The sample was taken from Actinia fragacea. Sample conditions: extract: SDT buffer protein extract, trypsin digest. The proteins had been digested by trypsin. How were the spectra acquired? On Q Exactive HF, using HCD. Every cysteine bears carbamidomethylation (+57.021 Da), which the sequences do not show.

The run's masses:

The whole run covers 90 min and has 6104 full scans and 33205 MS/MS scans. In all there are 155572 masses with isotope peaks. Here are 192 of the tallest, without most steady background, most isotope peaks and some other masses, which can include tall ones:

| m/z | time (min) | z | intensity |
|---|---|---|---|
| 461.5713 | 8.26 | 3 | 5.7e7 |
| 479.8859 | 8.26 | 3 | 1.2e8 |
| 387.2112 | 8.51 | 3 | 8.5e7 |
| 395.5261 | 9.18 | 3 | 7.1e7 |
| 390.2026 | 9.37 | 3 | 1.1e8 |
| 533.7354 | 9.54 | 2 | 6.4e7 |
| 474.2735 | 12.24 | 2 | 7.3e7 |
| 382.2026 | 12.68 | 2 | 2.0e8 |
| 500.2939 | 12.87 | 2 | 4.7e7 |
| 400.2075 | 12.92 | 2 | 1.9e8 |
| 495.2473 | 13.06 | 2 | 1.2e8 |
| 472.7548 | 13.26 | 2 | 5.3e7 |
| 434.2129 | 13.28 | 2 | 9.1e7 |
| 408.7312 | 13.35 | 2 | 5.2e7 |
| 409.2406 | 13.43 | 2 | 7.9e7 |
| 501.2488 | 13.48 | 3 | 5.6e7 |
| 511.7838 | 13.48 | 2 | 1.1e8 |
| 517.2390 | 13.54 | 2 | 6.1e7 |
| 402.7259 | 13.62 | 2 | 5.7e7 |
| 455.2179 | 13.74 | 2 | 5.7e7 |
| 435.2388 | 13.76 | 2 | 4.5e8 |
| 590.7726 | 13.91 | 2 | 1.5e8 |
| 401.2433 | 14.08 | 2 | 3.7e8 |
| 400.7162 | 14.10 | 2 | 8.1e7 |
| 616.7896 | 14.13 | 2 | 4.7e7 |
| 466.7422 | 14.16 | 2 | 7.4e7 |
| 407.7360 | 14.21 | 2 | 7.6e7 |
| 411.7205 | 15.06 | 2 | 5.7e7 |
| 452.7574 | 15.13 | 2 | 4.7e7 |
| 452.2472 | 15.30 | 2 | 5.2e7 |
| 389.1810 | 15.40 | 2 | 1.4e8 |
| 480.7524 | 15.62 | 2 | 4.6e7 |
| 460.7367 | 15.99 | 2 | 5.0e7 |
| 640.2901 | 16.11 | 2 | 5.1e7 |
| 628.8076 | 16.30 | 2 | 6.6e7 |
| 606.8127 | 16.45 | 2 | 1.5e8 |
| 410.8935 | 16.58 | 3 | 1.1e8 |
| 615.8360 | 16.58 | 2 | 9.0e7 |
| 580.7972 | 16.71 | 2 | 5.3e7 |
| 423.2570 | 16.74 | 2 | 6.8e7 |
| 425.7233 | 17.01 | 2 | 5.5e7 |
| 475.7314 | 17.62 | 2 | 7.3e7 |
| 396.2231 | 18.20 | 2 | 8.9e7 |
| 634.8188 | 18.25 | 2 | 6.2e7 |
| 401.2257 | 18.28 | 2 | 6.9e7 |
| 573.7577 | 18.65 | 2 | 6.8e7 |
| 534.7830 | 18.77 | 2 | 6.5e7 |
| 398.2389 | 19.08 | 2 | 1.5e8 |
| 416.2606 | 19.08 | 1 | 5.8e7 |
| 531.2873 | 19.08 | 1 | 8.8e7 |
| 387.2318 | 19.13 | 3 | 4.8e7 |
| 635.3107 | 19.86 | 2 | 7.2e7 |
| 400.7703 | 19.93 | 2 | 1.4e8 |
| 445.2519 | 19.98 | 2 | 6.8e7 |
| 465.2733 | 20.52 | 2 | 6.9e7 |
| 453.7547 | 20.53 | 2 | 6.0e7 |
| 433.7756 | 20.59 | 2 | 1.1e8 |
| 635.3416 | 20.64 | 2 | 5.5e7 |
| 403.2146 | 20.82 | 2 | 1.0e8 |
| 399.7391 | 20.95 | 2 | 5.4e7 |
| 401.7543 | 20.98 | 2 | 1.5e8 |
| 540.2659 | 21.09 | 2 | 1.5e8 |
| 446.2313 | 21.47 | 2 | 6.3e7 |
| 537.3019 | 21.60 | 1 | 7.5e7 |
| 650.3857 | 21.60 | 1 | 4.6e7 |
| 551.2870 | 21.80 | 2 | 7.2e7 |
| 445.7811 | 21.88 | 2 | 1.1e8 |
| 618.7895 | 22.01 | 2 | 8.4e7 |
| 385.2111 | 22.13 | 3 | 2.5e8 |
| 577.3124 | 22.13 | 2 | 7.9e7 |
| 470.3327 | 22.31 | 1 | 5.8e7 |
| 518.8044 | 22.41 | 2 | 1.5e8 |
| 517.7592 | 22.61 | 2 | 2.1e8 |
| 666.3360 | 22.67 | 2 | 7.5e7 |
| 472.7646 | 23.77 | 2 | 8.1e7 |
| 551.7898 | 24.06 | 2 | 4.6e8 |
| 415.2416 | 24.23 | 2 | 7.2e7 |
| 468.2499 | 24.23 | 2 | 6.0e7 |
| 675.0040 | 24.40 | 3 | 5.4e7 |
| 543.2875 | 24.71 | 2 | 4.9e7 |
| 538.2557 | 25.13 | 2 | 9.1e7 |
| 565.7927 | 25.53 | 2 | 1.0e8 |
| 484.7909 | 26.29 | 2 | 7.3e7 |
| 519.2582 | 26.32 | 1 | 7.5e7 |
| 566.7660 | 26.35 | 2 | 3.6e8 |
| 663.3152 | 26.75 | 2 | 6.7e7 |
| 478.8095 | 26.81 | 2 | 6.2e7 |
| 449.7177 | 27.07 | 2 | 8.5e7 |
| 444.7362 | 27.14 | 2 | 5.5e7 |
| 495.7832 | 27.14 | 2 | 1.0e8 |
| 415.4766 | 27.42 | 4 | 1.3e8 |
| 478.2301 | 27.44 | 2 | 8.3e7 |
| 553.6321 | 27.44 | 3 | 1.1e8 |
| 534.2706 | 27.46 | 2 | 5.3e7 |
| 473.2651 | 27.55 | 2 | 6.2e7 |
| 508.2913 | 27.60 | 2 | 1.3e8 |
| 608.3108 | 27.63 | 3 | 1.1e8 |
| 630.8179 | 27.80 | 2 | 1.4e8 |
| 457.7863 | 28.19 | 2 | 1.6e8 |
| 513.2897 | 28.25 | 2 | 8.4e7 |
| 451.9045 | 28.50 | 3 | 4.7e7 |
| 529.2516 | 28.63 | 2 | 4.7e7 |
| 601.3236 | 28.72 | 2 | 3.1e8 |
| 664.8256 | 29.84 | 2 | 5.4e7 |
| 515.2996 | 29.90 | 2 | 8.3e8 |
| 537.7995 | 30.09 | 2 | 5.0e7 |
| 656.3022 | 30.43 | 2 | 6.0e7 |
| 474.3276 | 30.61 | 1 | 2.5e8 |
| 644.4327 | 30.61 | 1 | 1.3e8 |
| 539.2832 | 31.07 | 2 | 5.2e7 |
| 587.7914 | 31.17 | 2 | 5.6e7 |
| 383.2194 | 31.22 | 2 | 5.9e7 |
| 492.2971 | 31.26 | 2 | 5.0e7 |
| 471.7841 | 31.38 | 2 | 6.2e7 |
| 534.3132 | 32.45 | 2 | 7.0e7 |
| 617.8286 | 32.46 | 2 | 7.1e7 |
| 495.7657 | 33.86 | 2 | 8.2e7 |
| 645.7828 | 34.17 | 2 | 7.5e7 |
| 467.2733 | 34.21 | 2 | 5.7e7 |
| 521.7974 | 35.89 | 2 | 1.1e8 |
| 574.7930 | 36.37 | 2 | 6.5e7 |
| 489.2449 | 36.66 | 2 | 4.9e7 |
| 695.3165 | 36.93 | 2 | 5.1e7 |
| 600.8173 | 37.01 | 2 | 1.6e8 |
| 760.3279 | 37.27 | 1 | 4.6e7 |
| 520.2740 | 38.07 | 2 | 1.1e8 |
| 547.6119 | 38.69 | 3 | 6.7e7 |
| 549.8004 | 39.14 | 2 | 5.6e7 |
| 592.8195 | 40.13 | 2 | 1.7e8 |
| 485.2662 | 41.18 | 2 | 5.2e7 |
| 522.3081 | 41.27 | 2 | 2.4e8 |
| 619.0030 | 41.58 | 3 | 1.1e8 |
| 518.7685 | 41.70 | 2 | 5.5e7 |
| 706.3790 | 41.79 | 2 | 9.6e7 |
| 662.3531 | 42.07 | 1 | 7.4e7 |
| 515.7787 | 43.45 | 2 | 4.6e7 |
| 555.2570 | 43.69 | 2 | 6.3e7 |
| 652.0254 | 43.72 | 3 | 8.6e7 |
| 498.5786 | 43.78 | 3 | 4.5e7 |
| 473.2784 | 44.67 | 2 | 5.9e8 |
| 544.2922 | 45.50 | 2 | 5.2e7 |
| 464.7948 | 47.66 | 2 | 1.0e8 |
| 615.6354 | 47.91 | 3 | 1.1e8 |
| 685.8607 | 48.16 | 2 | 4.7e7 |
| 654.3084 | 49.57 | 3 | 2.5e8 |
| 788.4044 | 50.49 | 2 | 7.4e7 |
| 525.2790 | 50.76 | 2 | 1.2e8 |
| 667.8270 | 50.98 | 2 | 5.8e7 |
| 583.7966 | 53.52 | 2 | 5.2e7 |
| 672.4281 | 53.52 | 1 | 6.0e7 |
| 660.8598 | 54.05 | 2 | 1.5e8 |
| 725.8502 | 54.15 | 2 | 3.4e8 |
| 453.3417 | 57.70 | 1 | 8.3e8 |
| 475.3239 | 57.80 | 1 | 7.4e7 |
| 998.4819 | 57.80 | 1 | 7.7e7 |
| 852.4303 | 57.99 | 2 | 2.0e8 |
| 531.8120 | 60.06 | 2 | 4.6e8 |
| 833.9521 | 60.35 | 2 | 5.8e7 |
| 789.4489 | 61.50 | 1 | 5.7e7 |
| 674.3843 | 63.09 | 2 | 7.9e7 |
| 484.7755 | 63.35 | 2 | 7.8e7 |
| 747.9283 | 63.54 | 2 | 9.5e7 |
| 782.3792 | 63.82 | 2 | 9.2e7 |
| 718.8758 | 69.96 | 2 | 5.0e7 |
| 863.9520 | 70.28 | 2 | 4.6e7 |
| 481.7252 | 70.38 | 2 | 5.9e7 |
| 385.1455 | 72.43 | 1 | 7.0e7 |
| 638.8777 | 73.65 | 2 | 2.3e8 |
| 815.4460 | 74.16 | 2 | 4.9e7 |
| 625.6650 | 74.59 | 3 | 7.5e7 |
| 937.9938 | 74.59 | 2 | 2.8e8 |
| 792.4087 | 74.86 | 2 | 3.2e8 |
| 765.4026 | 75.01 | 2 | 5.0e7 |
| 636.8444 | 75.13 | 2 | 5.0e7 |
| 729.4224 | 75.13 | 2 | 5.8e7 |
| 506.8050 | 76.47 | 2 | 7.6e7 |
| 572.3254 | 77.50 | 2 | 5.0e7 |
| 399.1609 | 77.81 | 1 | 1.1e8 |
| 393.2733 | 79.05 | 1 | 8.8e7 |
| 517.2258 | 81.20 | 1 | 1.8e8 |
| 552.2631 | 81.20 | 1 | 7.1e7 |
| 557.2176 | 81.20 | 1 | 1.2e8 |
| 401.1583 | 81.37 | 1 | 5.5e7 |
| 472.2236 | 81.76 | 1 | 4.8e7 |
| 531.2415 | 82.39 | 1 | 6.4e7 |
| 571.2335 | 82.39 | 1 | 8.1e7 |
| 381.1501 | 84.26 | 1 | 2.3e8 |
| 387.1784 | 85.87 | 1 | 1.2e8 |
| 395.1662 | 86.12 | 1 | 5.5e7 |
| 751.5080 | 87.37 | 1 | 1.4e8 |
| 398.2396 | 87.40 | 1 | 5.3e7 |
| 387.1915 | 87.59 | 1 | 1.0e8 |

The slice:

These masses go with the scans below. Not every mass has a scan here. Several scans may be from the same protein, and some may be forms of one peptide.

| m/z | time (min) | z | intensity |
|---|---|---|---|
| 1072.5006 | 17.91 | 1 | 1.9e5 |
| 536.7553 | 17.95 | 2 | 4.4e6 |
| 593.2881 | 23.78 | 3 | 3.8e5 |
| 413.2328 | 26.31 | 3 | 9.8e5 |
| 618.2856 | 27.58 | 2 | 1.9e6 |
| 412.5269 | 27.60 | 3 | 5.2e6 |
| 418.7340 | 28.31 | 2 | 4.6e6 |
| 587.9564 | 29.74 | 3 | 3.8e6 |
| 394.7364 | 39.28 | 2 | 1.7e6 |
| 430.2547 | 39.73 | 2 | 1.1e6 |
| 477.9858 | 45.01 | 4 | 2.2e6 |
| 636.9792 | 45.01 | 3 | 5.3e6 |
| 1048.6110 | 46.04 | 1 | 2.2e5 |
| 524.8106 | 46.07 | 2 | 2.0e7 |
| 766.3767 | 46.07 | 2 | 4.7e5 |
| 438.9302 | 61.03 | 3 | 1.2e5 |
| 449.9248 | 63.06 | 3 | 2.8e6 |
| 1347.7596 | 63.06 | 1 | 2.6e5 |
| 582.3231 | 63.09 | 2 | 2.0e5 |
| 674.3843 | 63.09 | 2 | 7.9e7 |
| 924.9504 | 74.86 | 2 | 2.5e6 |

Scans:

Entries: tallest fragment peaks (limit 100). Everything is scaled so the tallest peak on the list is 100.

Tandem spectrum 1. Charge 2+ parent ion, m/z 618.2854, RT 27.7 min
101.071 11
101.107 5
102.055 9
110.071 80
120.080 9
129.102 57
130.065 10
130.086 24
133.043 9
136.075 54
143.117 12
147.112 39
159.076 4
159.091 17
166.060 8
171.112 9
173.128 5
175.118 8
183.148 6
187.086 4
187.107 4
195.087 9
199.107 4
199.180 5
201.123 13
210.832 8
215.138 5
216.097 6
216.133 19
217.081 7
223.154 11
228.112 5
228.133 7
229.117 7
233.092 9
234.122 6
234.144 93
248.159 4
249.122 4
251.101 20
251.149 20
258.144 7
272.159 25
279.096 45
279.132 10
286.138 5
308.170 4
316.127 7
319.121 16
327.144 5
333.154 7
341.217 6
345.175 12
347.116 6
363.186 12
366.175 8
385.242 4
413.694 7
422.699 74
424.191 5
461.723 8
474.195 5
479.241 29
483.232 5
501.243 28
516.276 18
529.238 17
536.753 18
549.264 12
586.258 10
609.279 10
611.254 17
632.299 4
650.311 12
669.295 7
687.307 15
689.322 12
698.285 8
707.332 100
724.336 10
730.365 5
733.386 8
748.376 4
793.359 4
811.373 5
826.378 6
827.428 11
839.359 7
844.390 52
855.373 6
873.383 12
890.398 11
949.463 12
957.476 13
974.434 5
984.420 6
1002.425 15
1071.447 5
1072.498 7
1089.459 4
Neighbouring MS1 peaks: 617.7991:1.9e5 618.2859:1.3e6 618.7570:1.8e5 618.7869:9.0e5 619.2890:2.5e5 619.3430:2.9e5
Identified fragments: immonium K (101.107) | immonium E (102.055) | immonium H (110.071) | y1-H2O (129.102) | y1-NH3 (130.086) | immonium Y (136.075) | y1 (147.112) | internal GT (159.076) | immonium W (159.091) | internal HG (195.087) | internal DL-CO (201.123) | y2-H2O (216.133) | internal ES (217.081) | internal LH-CO (223.154) | internal DL (229.117) | y2 (234.144) | a2 (251.101) | internal LH (251.149) | b2 (279.096) | internal LHG (308.170) | internal WE (316.127) | y3-H2O (345.175) | y3 (363.186) | internal DLH (366.175) | y7-H2O²⁺ (413.694) | y7²⁺ (422.699) | internal GTWE (474.195) | y8²⁺ (479.241) | a4 (501.243) | b4 (529.238) | y9²⁺ (536.753) | y4 (549.264) | b5 (586.258) | parent-H2O²⁺ (609.279) | y5-H2O (632.299) | y5 (650.311) | b6-H2O (669.295) | b6 (687.307) | y6-H2O (689.322) | y6 (707.332) | y7-H2O (826.378) | y7 (844.390) | b7-H2O (855.373) | b7 (873.383) | y8 (957.476) | a8 (974.434) | b8-H2O (984.420) | b8 (1002.425) | b9-H2O (1071.447) | y9 (1072.498) | b9 (1089.459)
Potential peptides:
* YDLHGTWESK (confidence 99%)
Protein: Acidic mammalian chitinase-like (LOC116305530, A0A6P8IZG9, Actinia tenebrosa)

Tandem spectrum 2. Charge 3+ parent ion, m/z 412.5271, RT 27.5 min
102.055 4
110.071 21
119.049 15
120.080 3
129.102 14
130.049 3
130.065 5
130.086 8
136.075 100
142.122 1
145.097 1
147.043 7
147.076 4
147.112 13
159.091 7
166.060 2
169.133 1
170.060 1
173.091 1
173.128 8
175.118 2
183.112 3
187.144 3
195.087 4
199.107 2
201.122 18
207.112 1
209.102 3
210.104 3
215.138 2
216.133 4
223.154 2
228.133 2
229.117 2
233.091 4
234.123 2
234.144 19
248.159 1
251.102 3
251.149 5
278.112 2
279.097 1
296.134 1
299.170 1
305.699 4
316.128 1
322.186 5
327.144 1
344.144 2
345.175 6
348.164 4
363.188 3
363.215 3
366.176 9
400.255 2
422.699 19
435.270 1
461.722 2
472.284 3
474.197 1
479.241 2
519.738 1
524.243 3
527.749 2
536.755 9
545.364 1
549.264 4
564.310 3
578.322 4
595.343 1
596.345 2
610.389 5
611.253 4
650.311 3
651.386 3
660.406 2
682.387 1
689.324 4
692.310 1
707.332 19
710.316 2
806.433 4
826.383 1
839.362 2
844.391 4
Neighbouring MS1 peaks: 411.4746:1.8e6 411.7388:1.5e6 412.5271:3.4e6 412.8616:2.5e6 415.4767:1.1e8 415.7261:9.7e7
Same neutral mass as scan 1, at another charge and at about the same time. Recurring here: that scan's y3, y4, y5, y6, y7, y7²⁺, y8²⁺ and y9²⁺.
Identified fragments: immonium E (102.055) | immonium H (110.071) | y1-H2O (129.102) | y1-NH3 (130.086) | immonium Y (136.075) | y1 (147.112) | immonium W (159.091) | y3-H2O²⁺ (173.091) | internal HG (195.087) | internal DL-CO (201.122) | y2-H2O (216.133) | internal LH-CO (223.154) | internal DL (229.117) | y2 (234.144) | a2 (251.102) | internal LH (251.149) | b2 (279.097) | internal HGT (296.134) | internal WE (316.128) | y3-H2O (345.175) | y3 (363.188) | internal DLH (366.176) | y7²⁺ (422.699) | internal GTWE (474.197) | y8²⁺ (479.241) | y9-H2O²⁺ (527.749) | y9²⁺ (536.755) | y4 (549.264) | y5 (650.311) | y6-H2O (689.324) | y6 (707.332) | y7-H2O (826.383) | y7 (844.391)
Potential peptides:
* YDLHGTWESK (confidence 99%)
Protein: Acidic mammalian chitinase-like (LOC116305530, A0A6P8IZG9, Actinia tenebrosa)

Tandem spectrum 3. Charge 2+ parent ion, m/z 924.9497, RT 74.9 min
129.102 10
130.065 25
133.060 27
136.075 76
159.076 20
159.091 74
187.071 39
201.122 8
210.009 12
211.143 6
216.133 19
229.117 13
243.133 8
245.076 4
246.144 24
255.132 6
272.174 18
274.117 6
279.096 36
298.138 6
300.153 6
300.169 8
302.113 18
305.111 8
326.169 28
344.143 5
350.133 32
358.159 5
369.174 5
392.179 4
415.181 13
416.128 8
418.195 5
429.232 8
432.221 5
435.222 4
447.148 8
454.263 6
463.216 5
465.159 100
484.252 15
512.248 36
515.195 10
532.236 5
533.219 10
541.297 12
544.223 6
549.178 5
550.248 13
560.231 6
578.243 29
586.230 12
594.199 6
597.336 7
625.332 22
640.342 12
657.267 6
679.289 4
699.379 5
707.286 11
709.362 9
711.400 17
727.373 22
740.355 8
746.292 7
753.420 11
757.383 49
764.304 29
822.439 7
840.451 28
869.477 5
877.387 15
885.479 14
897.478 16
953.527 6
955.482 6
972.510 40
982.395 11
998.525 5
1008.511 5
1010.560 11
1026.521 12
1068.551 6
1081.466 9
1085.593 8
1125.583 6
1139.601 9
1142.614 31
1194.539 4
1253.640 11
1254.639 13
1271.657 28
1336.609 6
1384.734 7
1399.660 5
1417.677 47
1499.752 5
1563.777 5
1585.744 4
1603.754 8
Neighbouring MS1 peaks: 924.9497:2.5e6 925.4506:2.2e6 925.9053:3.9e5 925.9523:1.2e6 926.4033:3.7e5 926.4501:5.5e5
Identified fragments: y1 (133.060) | immonium Y (136.075) | a2 (159.076) | immonium W (159.091) | b2 (187.071) | internal IS (201.122) | internal PL (211.143) | internal SK (216.133) | y2-NH3 (229.117) | internal IE (243.133) | y2 (246.144) | internal WI-CO (272.174) | internal DW-CO (274.117) | internal YD (279.096) | internal IEG (300.153) | internal WI (300.169) | internal DW (302.113) | internal PLD (326.169) | b3 (350.133) | internal DIE (358.159) | internal YDI (392.179) | internal DIEG (415.181) | y3 (432.221) | b4-H2O (447.148) | internal KPLD (454.263) | internal AYDI (463.216) | b4 (465.159) | internal PLDW (512.248) | a5 (550.248) | b5-H2O (560.231) | b5 (578.243) | internal PLDWI (625.332) | a6 (679.289) | b6 (707.286) | y6-NH3 (740.355) | b7-H2O (746.292) | y6 (757.383) | b7 (764.304) | b8 (877.387) | y7 (885.479) | y8-NH3 (955.482) | y8 (972.510) | y9 (1085.593) | y10-NH3 (1125.583) | y10 (1142.614) | y11-H2O (1253.640) | y11-NH3 (1254.639) | y11 (1271.657) | y12 (1384.734) | b13-H2O (1399.660) | b13 (1417.677) | b14-H2O (1585.744) | b14 (1603.754)
Potential peptides:
* DAYDIEGISKPLDWIN (confidence 99%)
Protein: Acidic mammalian chitinase-like (LOC116305530, A0A6P8IZG9, Actinia tenebrosa)

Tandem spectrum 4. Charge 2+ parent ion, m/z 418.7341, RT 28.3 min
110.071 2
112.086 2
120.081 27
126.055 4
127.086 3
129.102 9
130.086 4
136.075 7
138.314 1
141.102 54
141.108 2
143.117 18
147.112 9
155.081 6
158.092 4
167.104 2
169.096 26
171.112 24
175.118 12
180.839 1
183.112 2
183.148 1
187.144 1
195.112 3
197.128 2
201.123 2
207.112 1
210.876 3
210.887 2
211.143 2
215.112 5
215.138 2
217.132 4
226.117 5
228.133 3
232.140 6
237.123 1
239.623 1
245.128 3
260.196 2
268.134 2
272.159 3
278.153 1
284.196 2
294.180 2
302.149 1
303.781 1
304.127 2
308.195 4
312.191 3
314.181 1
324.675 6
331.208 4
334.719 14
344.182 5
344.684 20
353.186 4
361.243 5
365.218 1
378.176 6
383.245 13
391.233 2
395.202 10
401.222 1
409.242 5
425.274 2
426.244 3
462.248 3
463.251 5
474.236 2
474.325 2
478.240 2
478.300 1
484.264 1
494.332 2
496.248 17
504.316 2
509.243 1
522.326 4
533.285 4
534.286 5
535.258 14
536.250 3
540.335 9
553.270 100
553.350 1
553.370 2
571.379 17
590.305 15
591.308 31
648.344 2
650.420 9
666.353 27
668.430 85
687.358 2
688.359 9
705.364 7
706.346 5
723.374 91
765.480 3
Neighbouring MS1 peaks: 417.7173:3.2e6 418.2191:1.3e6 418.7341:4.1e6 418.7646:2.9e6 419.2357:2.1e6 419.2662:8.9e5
Identified fragments: immonium R-NH3 (112.086) | immonium Y (136.075) | a2 (143.117) | y1-NH3 (158.092) | b2 (171.112) | y1 (175.118) | y2-NH3 (215.112) | internal GLG (228.133) | y2 (232.140) | y4-H2O²⁺ (239.623) | y5-H2O²⁺ (268.134) | internal LGT (272.159) | b3 (284.196) | y6-H2O²⁺ (324.675) | y7-H2O²⁺ (353.186) | y3-NH3 (378.176) | y3 (395.202) | y4-H2O (478.240) | y4 (496.248) | y5-H2O (535.258) | y5 (553.270) | y6-H2O (648.344) | y6 (666.353) | y7-H2O (705.364) | y7-NH3 (706.346) | y7 (723.374)
Potential peptides:
* LGLGTYGR (confidence 99%)
Protein: Acidic mammalian chitinase-like (LOC116305530, A0A6P8IZG9, Actinia tenebrosa)

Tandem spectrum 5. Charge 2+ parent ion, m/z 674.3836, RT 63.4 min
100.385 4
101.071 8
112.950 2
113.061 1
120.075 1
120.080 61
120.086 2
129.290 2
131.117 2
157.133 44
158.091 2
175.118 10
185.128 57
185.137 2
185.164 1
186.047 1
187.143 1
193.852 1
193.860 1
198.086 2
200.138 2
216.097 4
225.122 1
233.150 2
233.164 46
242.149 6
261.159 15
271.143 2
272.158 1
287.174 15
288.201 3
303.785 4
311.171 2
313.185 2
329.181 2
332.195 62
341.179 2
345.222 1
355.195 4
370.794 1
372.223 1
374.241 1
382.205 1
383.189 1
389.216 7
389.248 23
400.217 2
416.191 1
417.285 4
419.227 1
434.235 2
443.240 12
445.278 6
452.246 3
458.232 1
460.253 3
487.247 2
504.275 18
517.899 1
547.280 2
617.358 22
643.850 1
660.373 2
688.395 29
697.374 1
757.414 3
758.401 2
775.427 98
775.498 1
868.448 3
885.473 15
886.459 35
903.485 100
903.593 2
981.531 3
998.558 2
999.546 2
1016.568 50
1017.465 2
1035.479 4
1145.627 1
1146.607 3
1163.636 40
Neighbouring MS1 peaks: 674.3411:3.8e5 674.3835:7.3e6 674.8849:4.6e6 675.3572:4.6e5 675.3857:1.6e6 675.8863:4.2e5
Identified fragments: immonium Q (101.071) | immonium F (120.080) | a2 (157.133) | y1-NH3 (158.091) | y1 (175.118) | b2 (185.128) | internal QS-H2O (198.086) | internal QS (216.097) | internal IF-CO (233.164) | internal IQ (242.149) | internal IF (261.159) | internal SAI (272.158) | y2 (288.201) | internal IQS-H2O (311.171) | internal IQS (329.181) | b3 (332.195) | y3-NH3 (372.223) | internal IFI (374.241) | internal FIQ (389.216) | y3 (389.248) | internal IQSA (400.217) | a4 (417.285) | y8-H2O²⁺ (443.240) | b4 (445.278) | y8²⁺ (452.246) | y4-NH3 (487.247) | y4 (504.275) | y5 (617.358) | b6 (660.373) | y6 (688.395) | y7-H2O (757.414) | y7-NH3 (758.401) | y7 (775.427) | y8-H2O (885.473) | y8-NH3 (886.459) | y8 (903.485) | y9-H2O (998.558) | y9-NH3 (999.546) | y9 (1016.568) | y10-H2O (1145.627) | y10-NH3 (1146.607) | y10 (1163.636)
Potential peptides:
* AIFIQSAIDTLR (confidence 99%)
Protein: Acidic mammalian chitinase-like (LOC116305530, A0A6P8IZG9, Actinia tenebrosa)

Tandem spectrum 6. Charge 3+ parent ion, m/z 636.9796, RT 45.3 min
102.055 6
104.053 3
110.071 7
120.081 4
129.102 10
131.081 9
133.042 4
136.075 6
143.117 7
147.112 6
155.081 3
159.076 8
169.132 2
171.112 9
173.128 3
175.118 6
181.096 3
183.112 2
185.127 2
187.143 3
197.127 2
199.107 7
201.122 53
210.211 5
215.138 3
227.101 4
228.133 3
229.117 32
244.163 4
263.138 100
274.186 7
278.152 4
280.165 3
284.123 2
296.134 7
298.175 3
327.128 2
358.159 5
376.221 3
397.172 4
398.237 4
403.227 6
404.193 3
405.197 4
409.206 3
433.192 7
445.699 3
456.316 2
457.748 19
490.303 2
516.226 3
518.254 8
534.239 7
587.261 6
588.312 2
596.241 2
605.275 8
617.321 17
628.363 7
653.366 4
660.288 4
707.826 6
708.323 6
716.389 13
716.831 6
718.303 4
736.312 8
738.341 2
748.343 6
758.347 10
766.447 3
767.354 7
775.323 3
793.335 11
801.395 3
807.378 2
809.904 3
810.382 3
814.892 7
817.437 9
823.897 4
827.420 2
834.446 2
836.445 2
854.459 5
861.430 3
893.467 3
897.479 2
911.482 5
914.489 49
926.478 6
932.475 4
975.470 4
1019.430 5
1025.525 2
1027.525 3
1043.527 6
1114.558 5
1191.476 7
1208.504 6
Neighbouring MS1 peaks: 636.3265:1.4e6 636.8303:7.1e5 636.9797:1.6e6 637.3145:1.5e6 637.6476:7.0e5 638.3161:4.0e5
Identified fragments: immonium E (102.055) | immonium M (104.053) | immonium H (110.071) | immonium F (120.081) | a2 (131.081) | b2 (159.076) | y2 (263.138) | internal GPE (284.123) | b3 (296.134) | y3 (376.221) | b8²⁺ (397.172) | a4 (405.197) | b4 (433.192) | b9²⁺ (445.699) | internal KLTL (456.316) | b5-H2O (516.226) | b5 (534.239) | b6-H2O (587.261) | b12²⁺ (596.241) | b6 (605.275) | b13²⁺ (660.288) | b14-H2O²⁺ (707.826) | b14-NH3²⁺ (708.323) | b14²⁺ (716.831) | b7-H2O (718.303) | b7 (736.312) | b15-H2O²⁺ (758.347) | b15²⁺ (767.354) | b8-H2O (775.323) | b8 (793.335) | b16-H2O²⁺ (814.892) | b16²⁺ (823.897) | b10 (1019.430) | b12 (1191.476)
Potential peptides:
* TGHHTAMGPEGDKLTLPF (confidence 99%)
Protein: Acidic mammalian chitinase-like (LOC116305530, A0A6P8IZG9, Actinia tenebrosa)

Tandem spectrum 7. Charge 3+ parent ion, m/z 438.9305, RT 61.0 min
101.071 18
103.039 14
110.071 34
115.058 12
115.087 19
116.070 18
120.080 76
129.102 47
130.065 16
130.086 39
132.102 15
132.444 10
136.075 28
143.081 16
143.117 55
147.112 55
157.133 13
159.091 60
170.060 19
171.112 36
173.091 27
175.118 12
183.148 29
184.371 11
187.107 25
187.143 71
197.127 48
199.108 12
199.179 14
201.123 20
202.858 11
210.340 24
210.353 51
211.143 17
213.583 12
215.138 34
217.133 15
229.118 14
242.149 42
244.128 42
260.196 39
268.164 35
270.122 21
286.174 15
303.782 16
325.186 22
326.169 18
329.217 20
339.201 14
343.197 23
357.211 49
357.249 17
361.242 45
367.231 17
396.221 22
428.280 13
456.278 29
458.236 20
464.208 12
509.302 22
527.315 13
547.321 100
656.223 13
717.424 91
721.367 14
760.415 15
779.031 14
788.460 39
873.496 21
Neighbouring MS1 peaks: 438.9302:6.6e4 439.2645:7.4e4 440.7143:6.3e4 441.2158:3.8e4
Identified fragments: internal AA-CO (115.087) | y1-H2O (129.102) | y1-NH3 (130.086) | internal AA (143.081) | internal AV-CO (143.117) | y1 (147.112) | immonium W (159.091) | internal AV (171.112) | internal TA (173.091) | a2 (187.143) | b2-H2O (197.127) | b2 (215.138) | internal AAV (242.149) | internal TAA (244.128) | y2 (260.196) | b3-H2O (268.164) | b3 (286.174) | a4 (329.217) | b4-H2O (339.201) | internal TAAV (343.197) | b4 (357.211) | y3 (361.242) | b5 (456.278) | internal GLWT (458.236) | b6-H2O (509.302) | b6 (527.315) | y4 (547.321) | y6 (717.424) | y7 (788.460)
Potential peptides:
* LTAAVAAGLWTIK (confidence 99%)
Protein: Acidic mammalian chitinase-like (LOC116305530, A0A6P8IZG9, Actinia tenebrosa)

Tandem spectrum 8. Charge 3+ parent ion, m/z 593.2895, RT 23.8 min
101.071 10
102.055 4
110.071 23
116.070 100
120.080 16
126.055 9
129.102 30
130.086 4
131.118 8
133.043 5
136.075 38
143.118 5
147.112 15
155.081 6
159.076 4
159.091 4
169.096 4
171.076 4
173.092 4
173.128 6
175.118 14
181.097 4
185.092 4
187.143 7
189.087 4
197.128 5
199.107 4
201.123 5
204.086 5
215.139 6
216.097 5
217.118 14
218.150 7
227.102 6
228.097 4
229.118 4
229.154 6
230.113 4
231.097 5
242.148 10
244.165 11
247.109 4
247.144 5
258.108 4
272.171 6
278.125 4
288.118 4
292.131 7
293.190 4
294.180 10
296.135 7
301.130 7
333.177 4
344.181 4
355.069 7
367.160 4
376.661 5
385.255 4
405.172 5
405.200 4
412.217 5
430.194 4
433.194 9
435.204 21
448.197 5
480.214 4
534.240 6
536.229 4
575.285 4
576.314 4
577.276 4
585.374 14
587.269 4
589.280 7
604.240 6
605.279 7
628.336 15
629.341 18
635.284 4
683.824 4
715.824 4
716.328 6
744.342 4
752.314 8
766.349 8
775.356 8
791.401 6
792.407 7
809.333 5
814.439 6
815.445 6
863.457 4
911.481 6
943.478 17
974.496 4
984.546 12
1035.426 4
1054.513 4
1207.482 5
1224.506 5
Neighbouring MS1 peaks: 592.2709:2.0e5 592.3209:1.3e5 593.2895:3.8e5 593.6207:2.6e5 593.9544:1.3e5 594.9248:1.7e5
Against scan 6, this peptide measures about 131.07 Da lighter. Recurring here: that scan's b2, b3, b4, b5 and b6.
Identified fragments: immonium E (102.055) | immonium H (110.071) | y1 (116.070) | b2 (159.076) | y2 (229.154) | b3-H2O (278.125) | b3 (296.135) | b7²⁺ (376.661) | b8²⁺ (405.172) | a4 (405.200) | internal EGDK (430.194) | b4 (433.194) | b5 (534.240) | b6-H2O (587.269) | b12²⁺ (604.240) | b6 (605.279) | b14-H2O²⁺ (715.824) | b14-H2O²⁺+i (716.328) | b7 (752.314) | b15-H2O²⁺ (766.349) | b15²⁺ (775.356) | b8 (809.333) | b10 (1035.426) | b12 (1207.482)
Potential peptides:
* TGHHTAM[Oxidation]GPEGDKLTLP (confidence 99%)
Protein: Acidic mammalian chitinase-like (LOC116305530, A0A6P8IZG9, Actinia tenebrosa)

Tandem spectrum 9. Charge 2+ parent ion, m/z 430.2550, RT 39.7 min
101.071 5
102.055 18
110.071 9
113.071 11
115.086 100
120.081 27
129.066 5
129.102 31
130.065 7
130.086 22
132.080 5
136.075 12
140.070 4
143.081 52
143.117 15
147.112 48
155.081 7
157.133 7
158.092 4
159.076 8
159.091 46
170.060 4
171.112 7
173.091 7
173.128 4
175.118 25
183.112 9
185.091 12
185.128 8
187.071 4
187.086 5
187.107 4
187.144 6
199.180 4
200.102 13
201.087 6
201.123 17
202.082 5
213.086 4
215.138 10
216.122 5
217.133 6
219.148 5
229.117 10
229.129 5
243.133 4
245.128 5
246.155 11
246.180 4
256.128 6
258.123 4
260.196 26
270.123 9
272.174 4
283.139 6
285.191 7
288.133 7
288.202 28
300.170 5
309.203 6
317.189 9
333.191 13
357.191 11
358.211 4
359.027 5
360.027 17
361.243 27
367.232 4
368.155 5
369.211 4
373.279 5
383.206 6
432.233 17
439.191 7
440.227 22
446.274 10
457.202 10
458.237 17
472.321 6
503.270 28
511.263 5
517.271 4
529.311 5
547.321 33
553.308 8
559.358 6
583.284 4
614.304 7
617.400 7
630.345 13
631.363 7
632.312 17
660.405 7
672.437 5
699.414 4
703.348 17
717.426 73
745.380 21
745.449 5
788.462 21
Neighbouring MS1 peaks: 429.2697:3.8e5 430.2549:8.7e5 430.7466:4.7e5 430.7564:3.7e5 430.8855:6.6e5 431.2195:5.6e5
Against scan 7, the neutral mass is about 455.27 Da lighter. Recurring here: scan 7's y1, y2, y3, y4, y6 and y7.
Identified fragments: a2 (115.086) | y1-H2O (129.102) | y1-NH3 (130.086) | b2 (143.081) | y1 (147.112) | immonium W (159.091) | b3 (200.102) | y2 (260.196) | internal GLW (357.191) | y3 (361.243) | internal GLWT (458.237) | y4-H2O (529.311) | y4 (547.321) | y5 (660.405) | y6-H2O (699.414) | y6 (717.426) | y7 (788.462)
Potential peptides:
* AAGLWTIK (confidence 99%)
Protein: Acidic mammalian chitinase-like (LOC116305530, A0A6P8IZG9, Actinia tenebrosa)

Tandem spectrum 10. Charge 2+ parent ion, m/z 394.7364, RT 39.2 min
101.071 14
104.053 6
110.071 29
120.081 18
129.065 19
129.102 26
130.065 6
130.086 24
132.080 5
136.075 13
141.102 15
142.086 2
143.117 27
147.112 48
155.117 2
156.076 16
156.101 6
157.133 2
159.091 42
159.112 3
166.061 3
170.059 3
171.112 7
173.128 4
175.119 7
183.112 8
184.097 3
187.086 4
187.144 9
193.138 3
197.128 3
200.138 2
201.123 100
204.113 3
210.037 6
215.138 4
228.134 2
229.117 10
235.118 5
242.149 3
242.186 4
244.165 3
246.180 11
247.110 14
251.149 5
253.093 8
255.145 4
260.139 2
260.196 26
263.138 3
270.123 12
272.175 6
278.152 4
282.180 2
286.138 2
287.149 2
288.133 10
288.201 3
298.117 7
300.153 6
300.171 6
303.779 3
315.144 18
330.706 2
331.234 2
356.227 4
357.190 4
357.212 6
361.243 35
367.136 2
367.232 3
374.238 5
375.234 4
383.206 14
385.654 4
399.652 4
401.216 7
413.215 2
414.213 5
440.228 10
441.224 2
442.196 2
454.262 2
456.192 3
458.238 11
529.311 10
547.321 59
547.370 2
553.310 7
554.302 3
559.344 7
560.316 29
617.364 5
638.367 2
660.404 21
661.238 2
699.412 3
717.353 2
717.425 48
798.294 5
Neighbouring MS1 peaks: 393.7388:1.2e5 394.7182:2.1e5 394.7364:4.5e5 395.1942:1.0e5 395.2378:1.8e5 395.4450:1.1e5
Against scan 9, the neutral mass is about 71.04 Da lighter. Recurring here: that scan's y1, y2, y3, y4, y5 and y6. Shifted by that mass: that scan's b3 to 129.065 (b2 here).
Identified fragments: a2 (101.071) | b2 (129.065) | y1-H2O (129.102) | y1-NH3 (130.086) | y1 (147.112) | immonium W (159.091) | b3 (242.149) | y2-H2O (242.186) | y2 (260.196) | y5²⁺ (330.706) | internal GLW (357.190) | y3 (361.243) | internal LWT-H2O (383.206) | internal LWT (401.216) | internal GLWT (458.238) | y4-H2O (529.311) | y4 (547.321) | y5 (660.404) | y6-H2O (699.412) | y6 (717.425)
Potential peptides:
* AGLWTIK (confidence 99%)
Protein: Acidic mammalian chitinase-like (LOC116305530, A0A6P8IZG9, Actinia tenebrosa)

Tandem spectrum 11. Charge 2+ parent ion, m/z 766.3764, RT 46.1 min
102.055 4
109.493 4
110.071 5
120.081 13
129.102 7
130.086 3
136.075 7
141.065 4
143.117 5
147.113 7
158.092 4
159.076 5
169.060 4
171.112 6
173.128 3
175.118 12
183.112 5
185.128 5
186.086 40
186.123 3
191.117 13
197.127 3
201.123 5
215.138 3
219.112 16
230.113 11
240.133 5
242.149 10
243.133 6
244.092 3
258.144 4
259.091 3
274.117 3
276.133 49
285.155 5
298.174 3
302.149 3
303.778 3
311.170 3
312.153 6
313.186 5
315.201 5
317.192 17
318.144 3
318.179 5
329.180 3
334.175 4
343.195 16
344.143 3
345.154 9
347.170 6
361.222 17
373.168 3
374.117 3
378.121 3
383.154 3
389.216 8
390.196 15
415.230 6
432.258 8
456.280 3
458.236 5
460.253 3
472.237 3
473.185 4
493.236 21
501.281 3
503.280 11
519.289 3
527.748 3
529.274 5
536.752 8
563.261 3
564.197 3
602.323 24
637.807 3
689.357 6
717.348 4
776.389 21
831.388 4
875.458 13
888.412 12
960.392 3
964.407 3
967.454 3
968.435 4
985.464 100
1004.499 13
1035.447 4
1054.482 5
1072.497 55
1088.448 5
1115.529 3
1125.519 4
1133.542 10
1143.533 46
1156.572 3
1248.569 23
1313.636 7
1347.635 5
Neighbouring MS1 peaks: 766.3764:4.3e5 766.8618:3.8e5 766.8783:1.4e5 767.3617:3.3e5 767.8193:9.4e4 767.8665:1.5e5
Identified fragments: immonium F (120.081) | internal AS-H2O (141.065) | internal GL-CO (143.117) | y1-NH3 (158.092) | internal AS (159.076) | internal GL (171.112) | y1 (175.118) | internal LA (185.128) | a2 (191.117) | b2 (219.112) | internal GLA (242.149) | b3 (276.133) | y3 (317.192) | internal FGL (318.179) | internal GLAS (329.180) | a4 (361.222) | b4 (389.216) | a5 (432.258) | b5 (460.253) | y10²⁺ (493.236) | y11-H2O²⁺ (527.748) | b6-H2O (529.274) | y11²⁺ (536.752) | y12-H2O²⁺ (563.261) | y6 (602.323) | y7 (717.348) | y8 (831.388) | y9 (888.412) | y10-H2O (967.454) | y10-NH3 (968.435) | y10 (985.464) | y11-H2O (1054.482) | y11 (1072.497) | y12-H2O (1125.519) | y12 (1143.533) | y14 (1313.636)
Potential peptides:
* AFGLASPGNN[Deamidated]GLDAAR (confidence 98%)
Protein: Acidic mammalian chitinase-like (LOC116305530, A0A6P8IZG9, Actinia tenebrosa)

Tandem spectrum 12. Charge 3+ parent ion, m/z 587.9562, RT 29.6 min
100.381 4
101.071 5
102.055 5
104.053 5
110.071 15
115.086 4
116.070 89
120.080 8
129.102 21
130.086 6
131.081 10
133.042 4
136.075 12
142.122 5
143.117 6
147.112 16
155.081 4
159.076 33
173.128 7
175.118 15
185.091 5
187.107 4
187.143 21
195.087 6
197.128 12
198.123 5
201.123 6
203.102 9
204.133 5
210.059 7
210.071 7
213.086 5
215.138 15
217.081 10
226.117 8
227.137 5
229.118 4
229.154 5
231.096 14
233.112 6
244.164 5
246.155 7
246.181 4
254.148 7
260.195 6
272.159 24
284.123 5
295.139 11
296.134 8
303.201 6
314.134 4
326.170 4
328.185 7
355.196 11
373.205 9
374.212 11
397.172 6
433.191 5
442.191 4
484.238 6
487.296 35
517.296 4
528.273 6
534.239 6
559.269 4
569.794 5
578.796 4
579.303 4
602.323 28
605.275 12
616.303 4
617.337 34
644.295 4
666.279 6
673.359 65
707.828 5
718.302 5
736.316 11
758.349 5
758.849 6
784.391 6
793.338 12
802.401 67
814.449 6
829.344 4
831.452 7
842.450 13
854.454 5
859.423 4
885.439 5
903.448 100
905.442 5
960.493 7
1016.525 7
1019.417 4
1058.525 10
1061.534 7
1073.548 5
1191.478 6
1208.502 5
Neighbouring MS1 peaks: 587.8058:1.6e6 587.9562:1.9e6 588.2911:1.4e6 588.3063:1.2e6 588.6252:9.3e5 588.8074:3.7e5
Against scan 8, the neutral mass is about 16.00 Da lighter. Recurring here: that scan's b2, b3, b4, b5, b6, y1 and y2. Moved by the same mass, divided by the ion's charge: that scan's b7 to 736.316, b8 to 793.338, b8²⁺ to 397.172, b12 to 1191.478.
Identified fragments: immonium E (102.055) | immonium M (104.053) | immonium H (110.071) | y1 (116.070) | a2 (131.081) | b2 (159.076) | y2 (229.154) | internal GPE (284.123) | b3 (296.134) | b8²⁺ (397.172) | b4 (433.191) | b5 (534.239) | b6 (605.275) | b14-H2O²⁺ (707.828) | b7-H2O (718.302) | b7 (736.316) | b15-H2O²⁺ (758.349) | b15-NH3²⁺ (758.849) | b8 (793.338) | y15²⁺ (802.401) | y8-H2O (854.454) | b12 (1191.478)
Potential peptides:
* TGHHTAMGPEGDKLTLP (confidence 99%)
Protein: Acidic mammalian chitinase-like (LOC116305530, A0A6P8IZG9, Actinia tenebrosa)

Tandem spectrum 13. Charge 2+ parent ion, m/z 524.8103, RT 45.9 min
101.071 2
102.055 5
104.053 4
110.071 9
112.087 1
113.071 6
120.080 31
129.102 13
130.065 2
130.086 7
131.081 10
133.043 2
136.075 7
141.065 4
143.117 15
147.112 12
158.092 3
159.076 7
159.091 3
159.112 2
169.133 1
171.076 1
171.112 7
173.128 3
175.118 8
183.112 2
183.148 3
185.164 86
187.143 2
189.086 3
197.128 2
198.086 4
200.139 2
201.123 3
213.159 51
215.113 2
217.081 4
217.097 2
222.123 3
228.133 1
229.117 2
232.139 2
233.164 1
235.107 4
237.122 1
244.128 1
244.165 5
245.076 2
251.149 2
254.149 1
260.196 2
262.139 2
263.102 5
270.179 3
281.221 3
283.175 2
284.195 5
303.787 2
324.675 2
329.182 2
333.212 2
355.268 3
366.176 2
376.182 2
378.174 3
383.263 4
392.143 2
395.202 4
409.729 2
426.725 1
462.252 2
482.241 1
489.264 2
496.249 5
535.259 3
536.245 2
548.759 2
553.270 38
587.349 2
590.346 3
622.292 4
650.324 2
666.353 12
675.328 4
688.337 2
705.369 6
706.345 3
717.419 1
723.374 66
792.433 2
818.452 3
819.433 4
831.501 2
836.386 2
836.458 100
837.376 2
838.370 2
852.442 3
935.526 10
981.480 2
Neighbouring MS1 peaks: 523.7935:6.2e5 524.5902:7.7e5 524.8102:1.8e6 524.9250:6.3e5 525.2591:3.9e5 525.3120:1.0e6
Compared with scan 4, this peptide measures about 212.15 Da heavier. Shared peaks include that scan's y1, y2, y3, y4, y5, y6 and y7. Moved by the same mass: that scan's b2 to 383.263 (b4 here).
Identified fragments: immonium R-NH3 (112.087) | internal GT-CO (131.081) | immonium Y (136.075) | internal GT-H2O (141.065) | internal LG-CO (143.117) | y1-NH3 (158.092) | internal GT (159.076) | internal LG (171.112) | y1 (175.118) | a2 (185.164) | b2 (213.159) | y2-NH3 (215.113) | internal GLG (228.133) | y2 (232.139) | internal VLG (270.179) | internal LGL (284.195) | y6-H2O²⁺ (324.675) | internal GLGT (329.182) | a4 (355.268) | y3-NH3 (378.174) | b4 (383.263) | y3 (395.202) | y8-H2O²⁺ (409.729) | y4 (496.249) | y5-H2O (535.259) | y5-NH3 (536.245) | y5 (553.270) | y6 (666.353) | y7-H2O (705.369) | y7-NH3 (706.345) | y7 (723.374) | y8-H2O (818.452) | y8-NH3 (819.433) | y8 (836.458) | y9 (935.526)
Potential peptides:
* IVLGLGTYGR (confidence 99%)
Protein: Acidic mammalian chitinase-like (LOC116305530, A0A6P8IZG9, Actinia tenebrosa)

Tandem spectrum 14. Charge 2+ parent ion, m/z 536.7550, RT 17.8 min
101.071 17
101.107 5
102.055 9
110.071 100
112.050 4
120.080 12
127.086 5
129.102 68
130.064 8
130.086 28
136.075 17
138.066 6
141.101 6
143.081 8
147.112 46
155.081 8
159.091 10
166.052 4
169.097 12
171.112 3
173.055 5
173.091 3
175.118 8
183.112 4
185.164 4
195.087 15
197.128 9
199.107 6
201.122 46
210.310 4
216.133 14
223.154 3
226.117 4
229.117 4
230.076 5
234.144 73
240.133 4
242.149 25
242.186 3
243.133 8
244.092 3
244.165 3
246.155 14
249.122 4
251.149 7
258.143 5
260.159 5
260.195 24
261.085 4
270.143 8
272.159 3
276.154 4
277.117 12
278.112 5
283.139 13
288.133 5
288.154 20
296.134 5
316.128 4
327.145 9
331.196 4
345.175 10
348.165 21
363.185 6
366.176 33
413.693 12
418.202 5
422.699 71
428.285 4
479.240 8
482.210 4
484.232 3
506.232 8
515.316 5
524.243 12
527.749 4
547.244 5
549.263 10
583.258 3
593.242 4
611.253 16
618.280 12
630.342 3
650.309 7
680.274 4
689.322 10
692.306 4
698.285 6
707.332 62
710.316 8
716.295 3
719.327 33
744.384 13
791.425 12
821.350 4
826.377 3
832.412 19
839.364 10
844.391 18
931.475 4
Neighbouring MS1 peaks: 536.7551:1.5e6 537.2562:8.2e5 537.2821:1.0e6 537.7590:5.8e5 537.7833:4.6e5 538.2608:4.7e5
Against scan 1, the neutral mass is about 163.06 Da lighter. The peaks in common include that scan's y2, y3, y4, y5, y6, y7, y7²⁺ and y8²⁺. Moved by the same mass: scan 1's b4 to 366.176 (b3 here), b6 to 524.243 (b5 here), b7 to 710.316 (b6 here), b8 to 839.364 (b7 here).
Identified fragments: immonium K (101.107) | immonium E (102.055) | immonium H (110.071) | y1-H2O (129.102) | y1-NH3 (130.086) | y1 (147.112) | immonium W (159.091) | internal HG (195.087) | a2 (201.122) | y2-H2O (216.133) | internal LH-CO (223.154) | b2 (229.117) | y2 (234.144) | internal LH (251.149) | internal TW (288.133) | internal HGT (296.134) | internal WE (316.128) | y3-H2O (345.175) | b3-H2O (348.165) | y3 (363.185) | b3 (366.176) | y7-H2O²⁺ (413.693) | y7²⁺ (422.699) | y8²⁺ (479.240) | internal HGTW (482.210) | b5-H2O (506.232) | b5 (524.243) | parent-H2O²⁺ (527.749) | y4 (549.263) | y5 (650.309) | y6-H2O (689.322) | b6-H2O (692.306) | y6 (707.332) | b6 (710.316) | b7-H2O (821.350) | y7-H2O (826.377) | b7 (839.364) | y7 (844.391)
Potential peptides:
* DLHGTWESK (confidence 99%)
Protein: Acidic mammalian chitinase-like (LOC116305530, A0A6P8IZG9, Actinia tenebrosa)

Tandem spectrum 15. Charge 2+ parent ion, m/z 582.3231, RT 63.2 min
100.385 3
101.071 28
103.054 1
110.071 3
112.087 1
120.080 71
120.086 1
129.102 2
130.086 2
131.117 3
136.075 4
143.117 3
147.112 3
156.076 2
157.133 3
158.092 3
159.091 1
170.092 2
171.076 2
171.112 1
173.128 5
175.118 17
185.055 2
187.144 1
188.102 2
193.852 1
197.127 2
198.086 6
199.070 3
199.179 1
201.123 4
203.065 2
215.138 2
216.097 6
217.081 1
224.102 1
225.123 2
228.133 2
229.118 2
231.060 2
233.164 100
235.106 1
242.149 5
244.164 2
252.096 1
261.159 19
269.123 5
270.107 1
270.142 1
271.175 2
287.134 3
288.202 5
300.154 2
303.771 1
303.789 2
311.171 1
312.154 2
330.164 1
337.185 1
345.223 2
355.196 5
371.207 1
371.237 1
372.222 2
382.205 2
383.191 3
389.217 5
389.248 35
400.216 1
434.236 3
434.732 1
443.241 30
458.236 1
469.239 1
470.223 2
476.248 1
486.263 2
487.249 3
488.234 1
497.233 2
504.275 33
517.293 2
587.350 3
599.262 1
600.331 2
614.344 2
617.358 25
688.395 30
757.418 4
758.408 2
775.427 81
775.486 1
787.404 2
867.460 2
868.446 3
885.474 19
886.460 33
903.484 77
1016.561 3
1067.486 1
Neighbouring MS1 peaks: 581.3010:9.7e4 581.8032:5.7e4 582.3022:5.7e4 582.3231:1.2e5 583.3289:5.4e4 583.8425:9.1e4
Compared with scan 5, the neutral mass is about 184.12 Da lighter. The two peak together, so the shorter may have broken off the longer in the ion source. The peaks in common include scan 5's y2, y3, y4, y5, y6, y7, y8 and y9. Shifted by that mass: scan 5's b4 to 261.159 (b2 here), b6 to 476.248 (b4 here).
Identified fragments: immonium Q (101.071) | immonium R-NH3 (112.087) | immonium F (120.080) | y1-NH3 (158.092) | y1 (175.118) | internal TL-CO (187.144) | internal QS-CO (188.102) | internal TL-H2O (197.127) | internal QS-H2O (198.086) | internal DT-H2O (199.070) | internal ID-CO (201.123) | internal TL (215.138) | internal QS (216.097) | internal DT (217.081) | internal ID (229.118) | a2 (233.164) | internal IQ (242.149) | b2 (261.159) | internal QSA-H2O (269.123) | y2-NH3 (271.175) | internal QSA (287.134) | y2 (288.202) | internal AID (300.154) | internal IDT-H2O (312.154) | internal IDT (330.164) | b3-H2O (371.207) | y3-H2O (371.237) | y3-NH3 (372.222) | b3 (389.217) | y3 (389.248) | internal IQSA (400.216) | y8-H2O²⁺ (443.241) | b4-H2O (458.236) | b4 (476.248) | y4-H2O (486.263) | y4-NH3 (487.249) | y4 (504.275) | y5-NH3 (600.331) | y5 (617.358) | y6 (688.395) | y7-H2O (757.418) | y7 (775.427) | y8-H2O (885.474) | y8-NH3 (886.460) | y8 (903.484) | y9 (1016.561)
Potential peptides:
* FIQSAIDTLR (confidence 99%)
Protein: Acidic mammalian chitinase-like (LOC116305530, A0A6P8IZG9, Actinia tenebrosa)

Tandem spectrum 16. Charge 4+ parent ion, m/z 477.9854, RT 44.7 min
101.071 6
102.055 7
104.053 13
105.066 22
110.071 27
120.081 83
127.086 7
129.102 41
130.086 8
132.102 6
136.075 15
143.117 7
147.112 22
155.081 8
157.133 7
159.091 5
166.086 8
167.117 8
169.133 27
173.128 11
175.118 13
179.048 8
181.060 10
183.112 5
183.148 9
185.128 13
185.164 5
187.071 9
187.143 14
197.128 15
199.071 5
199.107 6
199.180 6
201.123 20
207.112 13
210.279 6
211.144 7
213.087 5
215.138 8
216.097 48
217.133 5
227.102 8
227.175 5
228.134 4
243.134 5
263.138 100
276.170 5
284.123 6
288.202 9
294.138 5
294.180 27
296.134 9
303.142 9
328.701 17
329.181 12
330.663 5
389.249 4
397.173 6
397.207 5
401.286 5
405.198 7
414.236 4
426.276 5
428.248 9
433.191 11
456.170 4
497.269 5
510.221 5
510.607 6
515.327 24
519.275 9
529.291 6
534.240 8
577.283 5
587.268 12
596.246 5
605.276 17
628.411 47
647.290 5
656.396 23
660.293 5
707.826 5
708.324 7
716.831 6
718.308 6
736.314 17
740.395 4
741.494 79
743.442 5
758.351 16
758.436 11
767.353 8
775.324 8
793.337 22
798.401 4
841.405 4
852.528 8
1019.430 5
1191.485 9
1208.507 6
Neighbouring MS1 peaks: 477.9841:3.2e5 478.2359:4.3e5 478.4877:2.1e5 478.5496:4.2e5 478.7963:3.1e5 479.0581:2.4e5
Same neutral mass as scan 6, in a different charge state. The peaks in common include that scan's b8²⁺, b10, b12, b12²⁺, b13²⁺, b14²⁺, b15²⁺ and y2.
Identified fragments: immonium E (102.055) | immonium M (104.053) | immonium H (110.071) | immonium F (120.081) | y1 (166.086) | y2 (263.138) | internal GPE (284.123) | b6-H2O²⁺ (294.138) | b3 (296.134) | b6²⁺ (303.142) | b8²⁺ (397.173) | a4 (405.198) | internal GDKL (414.236) | b4 (433.191) | b10²⁺ (510.221) | b5 (534.240) | a6 (577.283) | b6-H2O (587.268) | b12²⁺ (596.246) | b6 (605.276) | b13²⁺ (660.293) | b14-H2O²⁺ (707.826) | b14-NH3²⁺ (708.324) | b14²⁺ (716.831) | b7-H2O (718.308) | b7 (736.314) | b15-H2O²⁺ (758.351) | b15²⁺ (767.353) | b8-H2O (775.324) | b8 (793.337) | y15-H2O²⁺ (798.401) | b10 (1019.430) | b12 (1191.485)
Potential peptides:
* TGHHTAMGPEGDKLTLPF (confidence 99%)
Protein: Acidic mammalian chitinase-like (LOC116305530, A0A6P8IZG9, Actinia tenebrosa)

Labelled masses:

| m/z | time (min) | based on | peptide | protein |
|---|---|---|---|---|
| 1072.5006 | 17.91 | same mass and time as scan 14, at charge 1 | DLHGTWESK | Acidic mammalian chitinase-like (A0A6P8IZG9) |
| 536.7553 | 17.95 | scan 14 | DLHGTWESK | Acidic mammalian chitinase-like (A0A6P8IZG9) |
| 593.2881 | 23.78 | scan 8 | TGHHTAM[Oxidation]GPEGDKLTLP | Acidic mammalian chitinase-like (A0A6P8IZG9) |
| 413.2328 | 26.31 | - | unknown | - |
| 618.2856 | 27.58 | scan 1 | YDLHGTWESK | Acidic mammalian chitinase-like (A0A6P8IZG9) |
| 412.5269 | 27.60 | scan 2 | YDLHGTWESK | Acidic mammalian chitinase-like (A0A6P8IZG9) |
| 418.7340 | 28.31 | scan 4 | LGLGTYGR | Acidic mammalian chitinase-like (A0A6P8IZG9) |
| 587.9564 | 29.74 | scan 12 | TGHHTAMGPEGDKLTLP | Acidic mammalian chitinase-like (A0A6P8IZG9) |
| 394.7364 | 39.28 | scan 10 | AGLWTIK | Acidic mammalian chitinase-like (A0A6P8IZG9) |
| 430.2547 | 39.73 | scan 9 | AAGLWTIK | Acidic mammalian chitinase-like (A0A6P8IZG9) |
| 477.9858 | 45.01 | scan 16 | TGHHTAMGPEGDKLTLPF | Acidic mammalian chitinase-like (A0A6P8IZG9) |
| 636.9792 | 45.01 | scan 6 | TGHHTAMGPEGDKLTLPF | Acidic mammalian chitinase-like (A0A6P8IZG9) |
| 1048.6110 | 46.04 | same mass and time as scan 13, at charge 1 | IVLGLGTYGR | Acidic mammalian chitinase-like (A0A6P8IZG9) |
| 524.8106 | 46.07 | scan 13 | IVLGLGTYGR | Acidic mammalian chitinase-like (A0A6P8IZG9) |
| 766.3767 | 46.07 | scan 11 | AFGLASPGNN[Deamidated]GLDAAR | Acidic mammalian chitinase-like (A0A6P8IZG9) |
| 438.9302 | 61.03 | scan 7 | LTAAVAAGLWTIK | Acidic mammalian chitinase-like (A0A6P8IZG9) |
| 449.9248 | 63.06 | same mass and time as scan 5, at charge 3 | AIFIQSAIDTLR | Acidic mammalian chitinase-like (A0A6P8IZG9) |
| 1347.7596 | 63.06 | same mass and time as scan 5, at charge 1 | AIFIQSAIDTLR | Acidic mammalian chitinase-like (A0A6P8IZG9) |
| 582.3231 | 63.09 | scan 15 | FIQSAIDTLR | Acidic mammalian chitinase-like (A0A6P8IZG9) |
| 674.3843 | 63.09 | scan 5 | AIFIQSAIDTLR | Acidic mammalian chitinase-like (A0A6P8IZG9) |
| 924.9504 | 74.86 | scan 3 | DAYDIEGISKPLDWIN | Acidic mammalian chitinase-like (A0A6P8IZG9) |

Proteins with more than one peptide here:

- Scans 1, 2, 3, 4, 5, 6, 7, 8, 9, 10, 11, 12, 13, 14, 15 and 16: 13 peptides of Acidic mammalian chitinase-like (LOC116305530, A0A6P8IZG9, Actinia tenebrosa). These scans cover residues 119-130, 183-211, 215-242 and 268-293 of its 757 residues.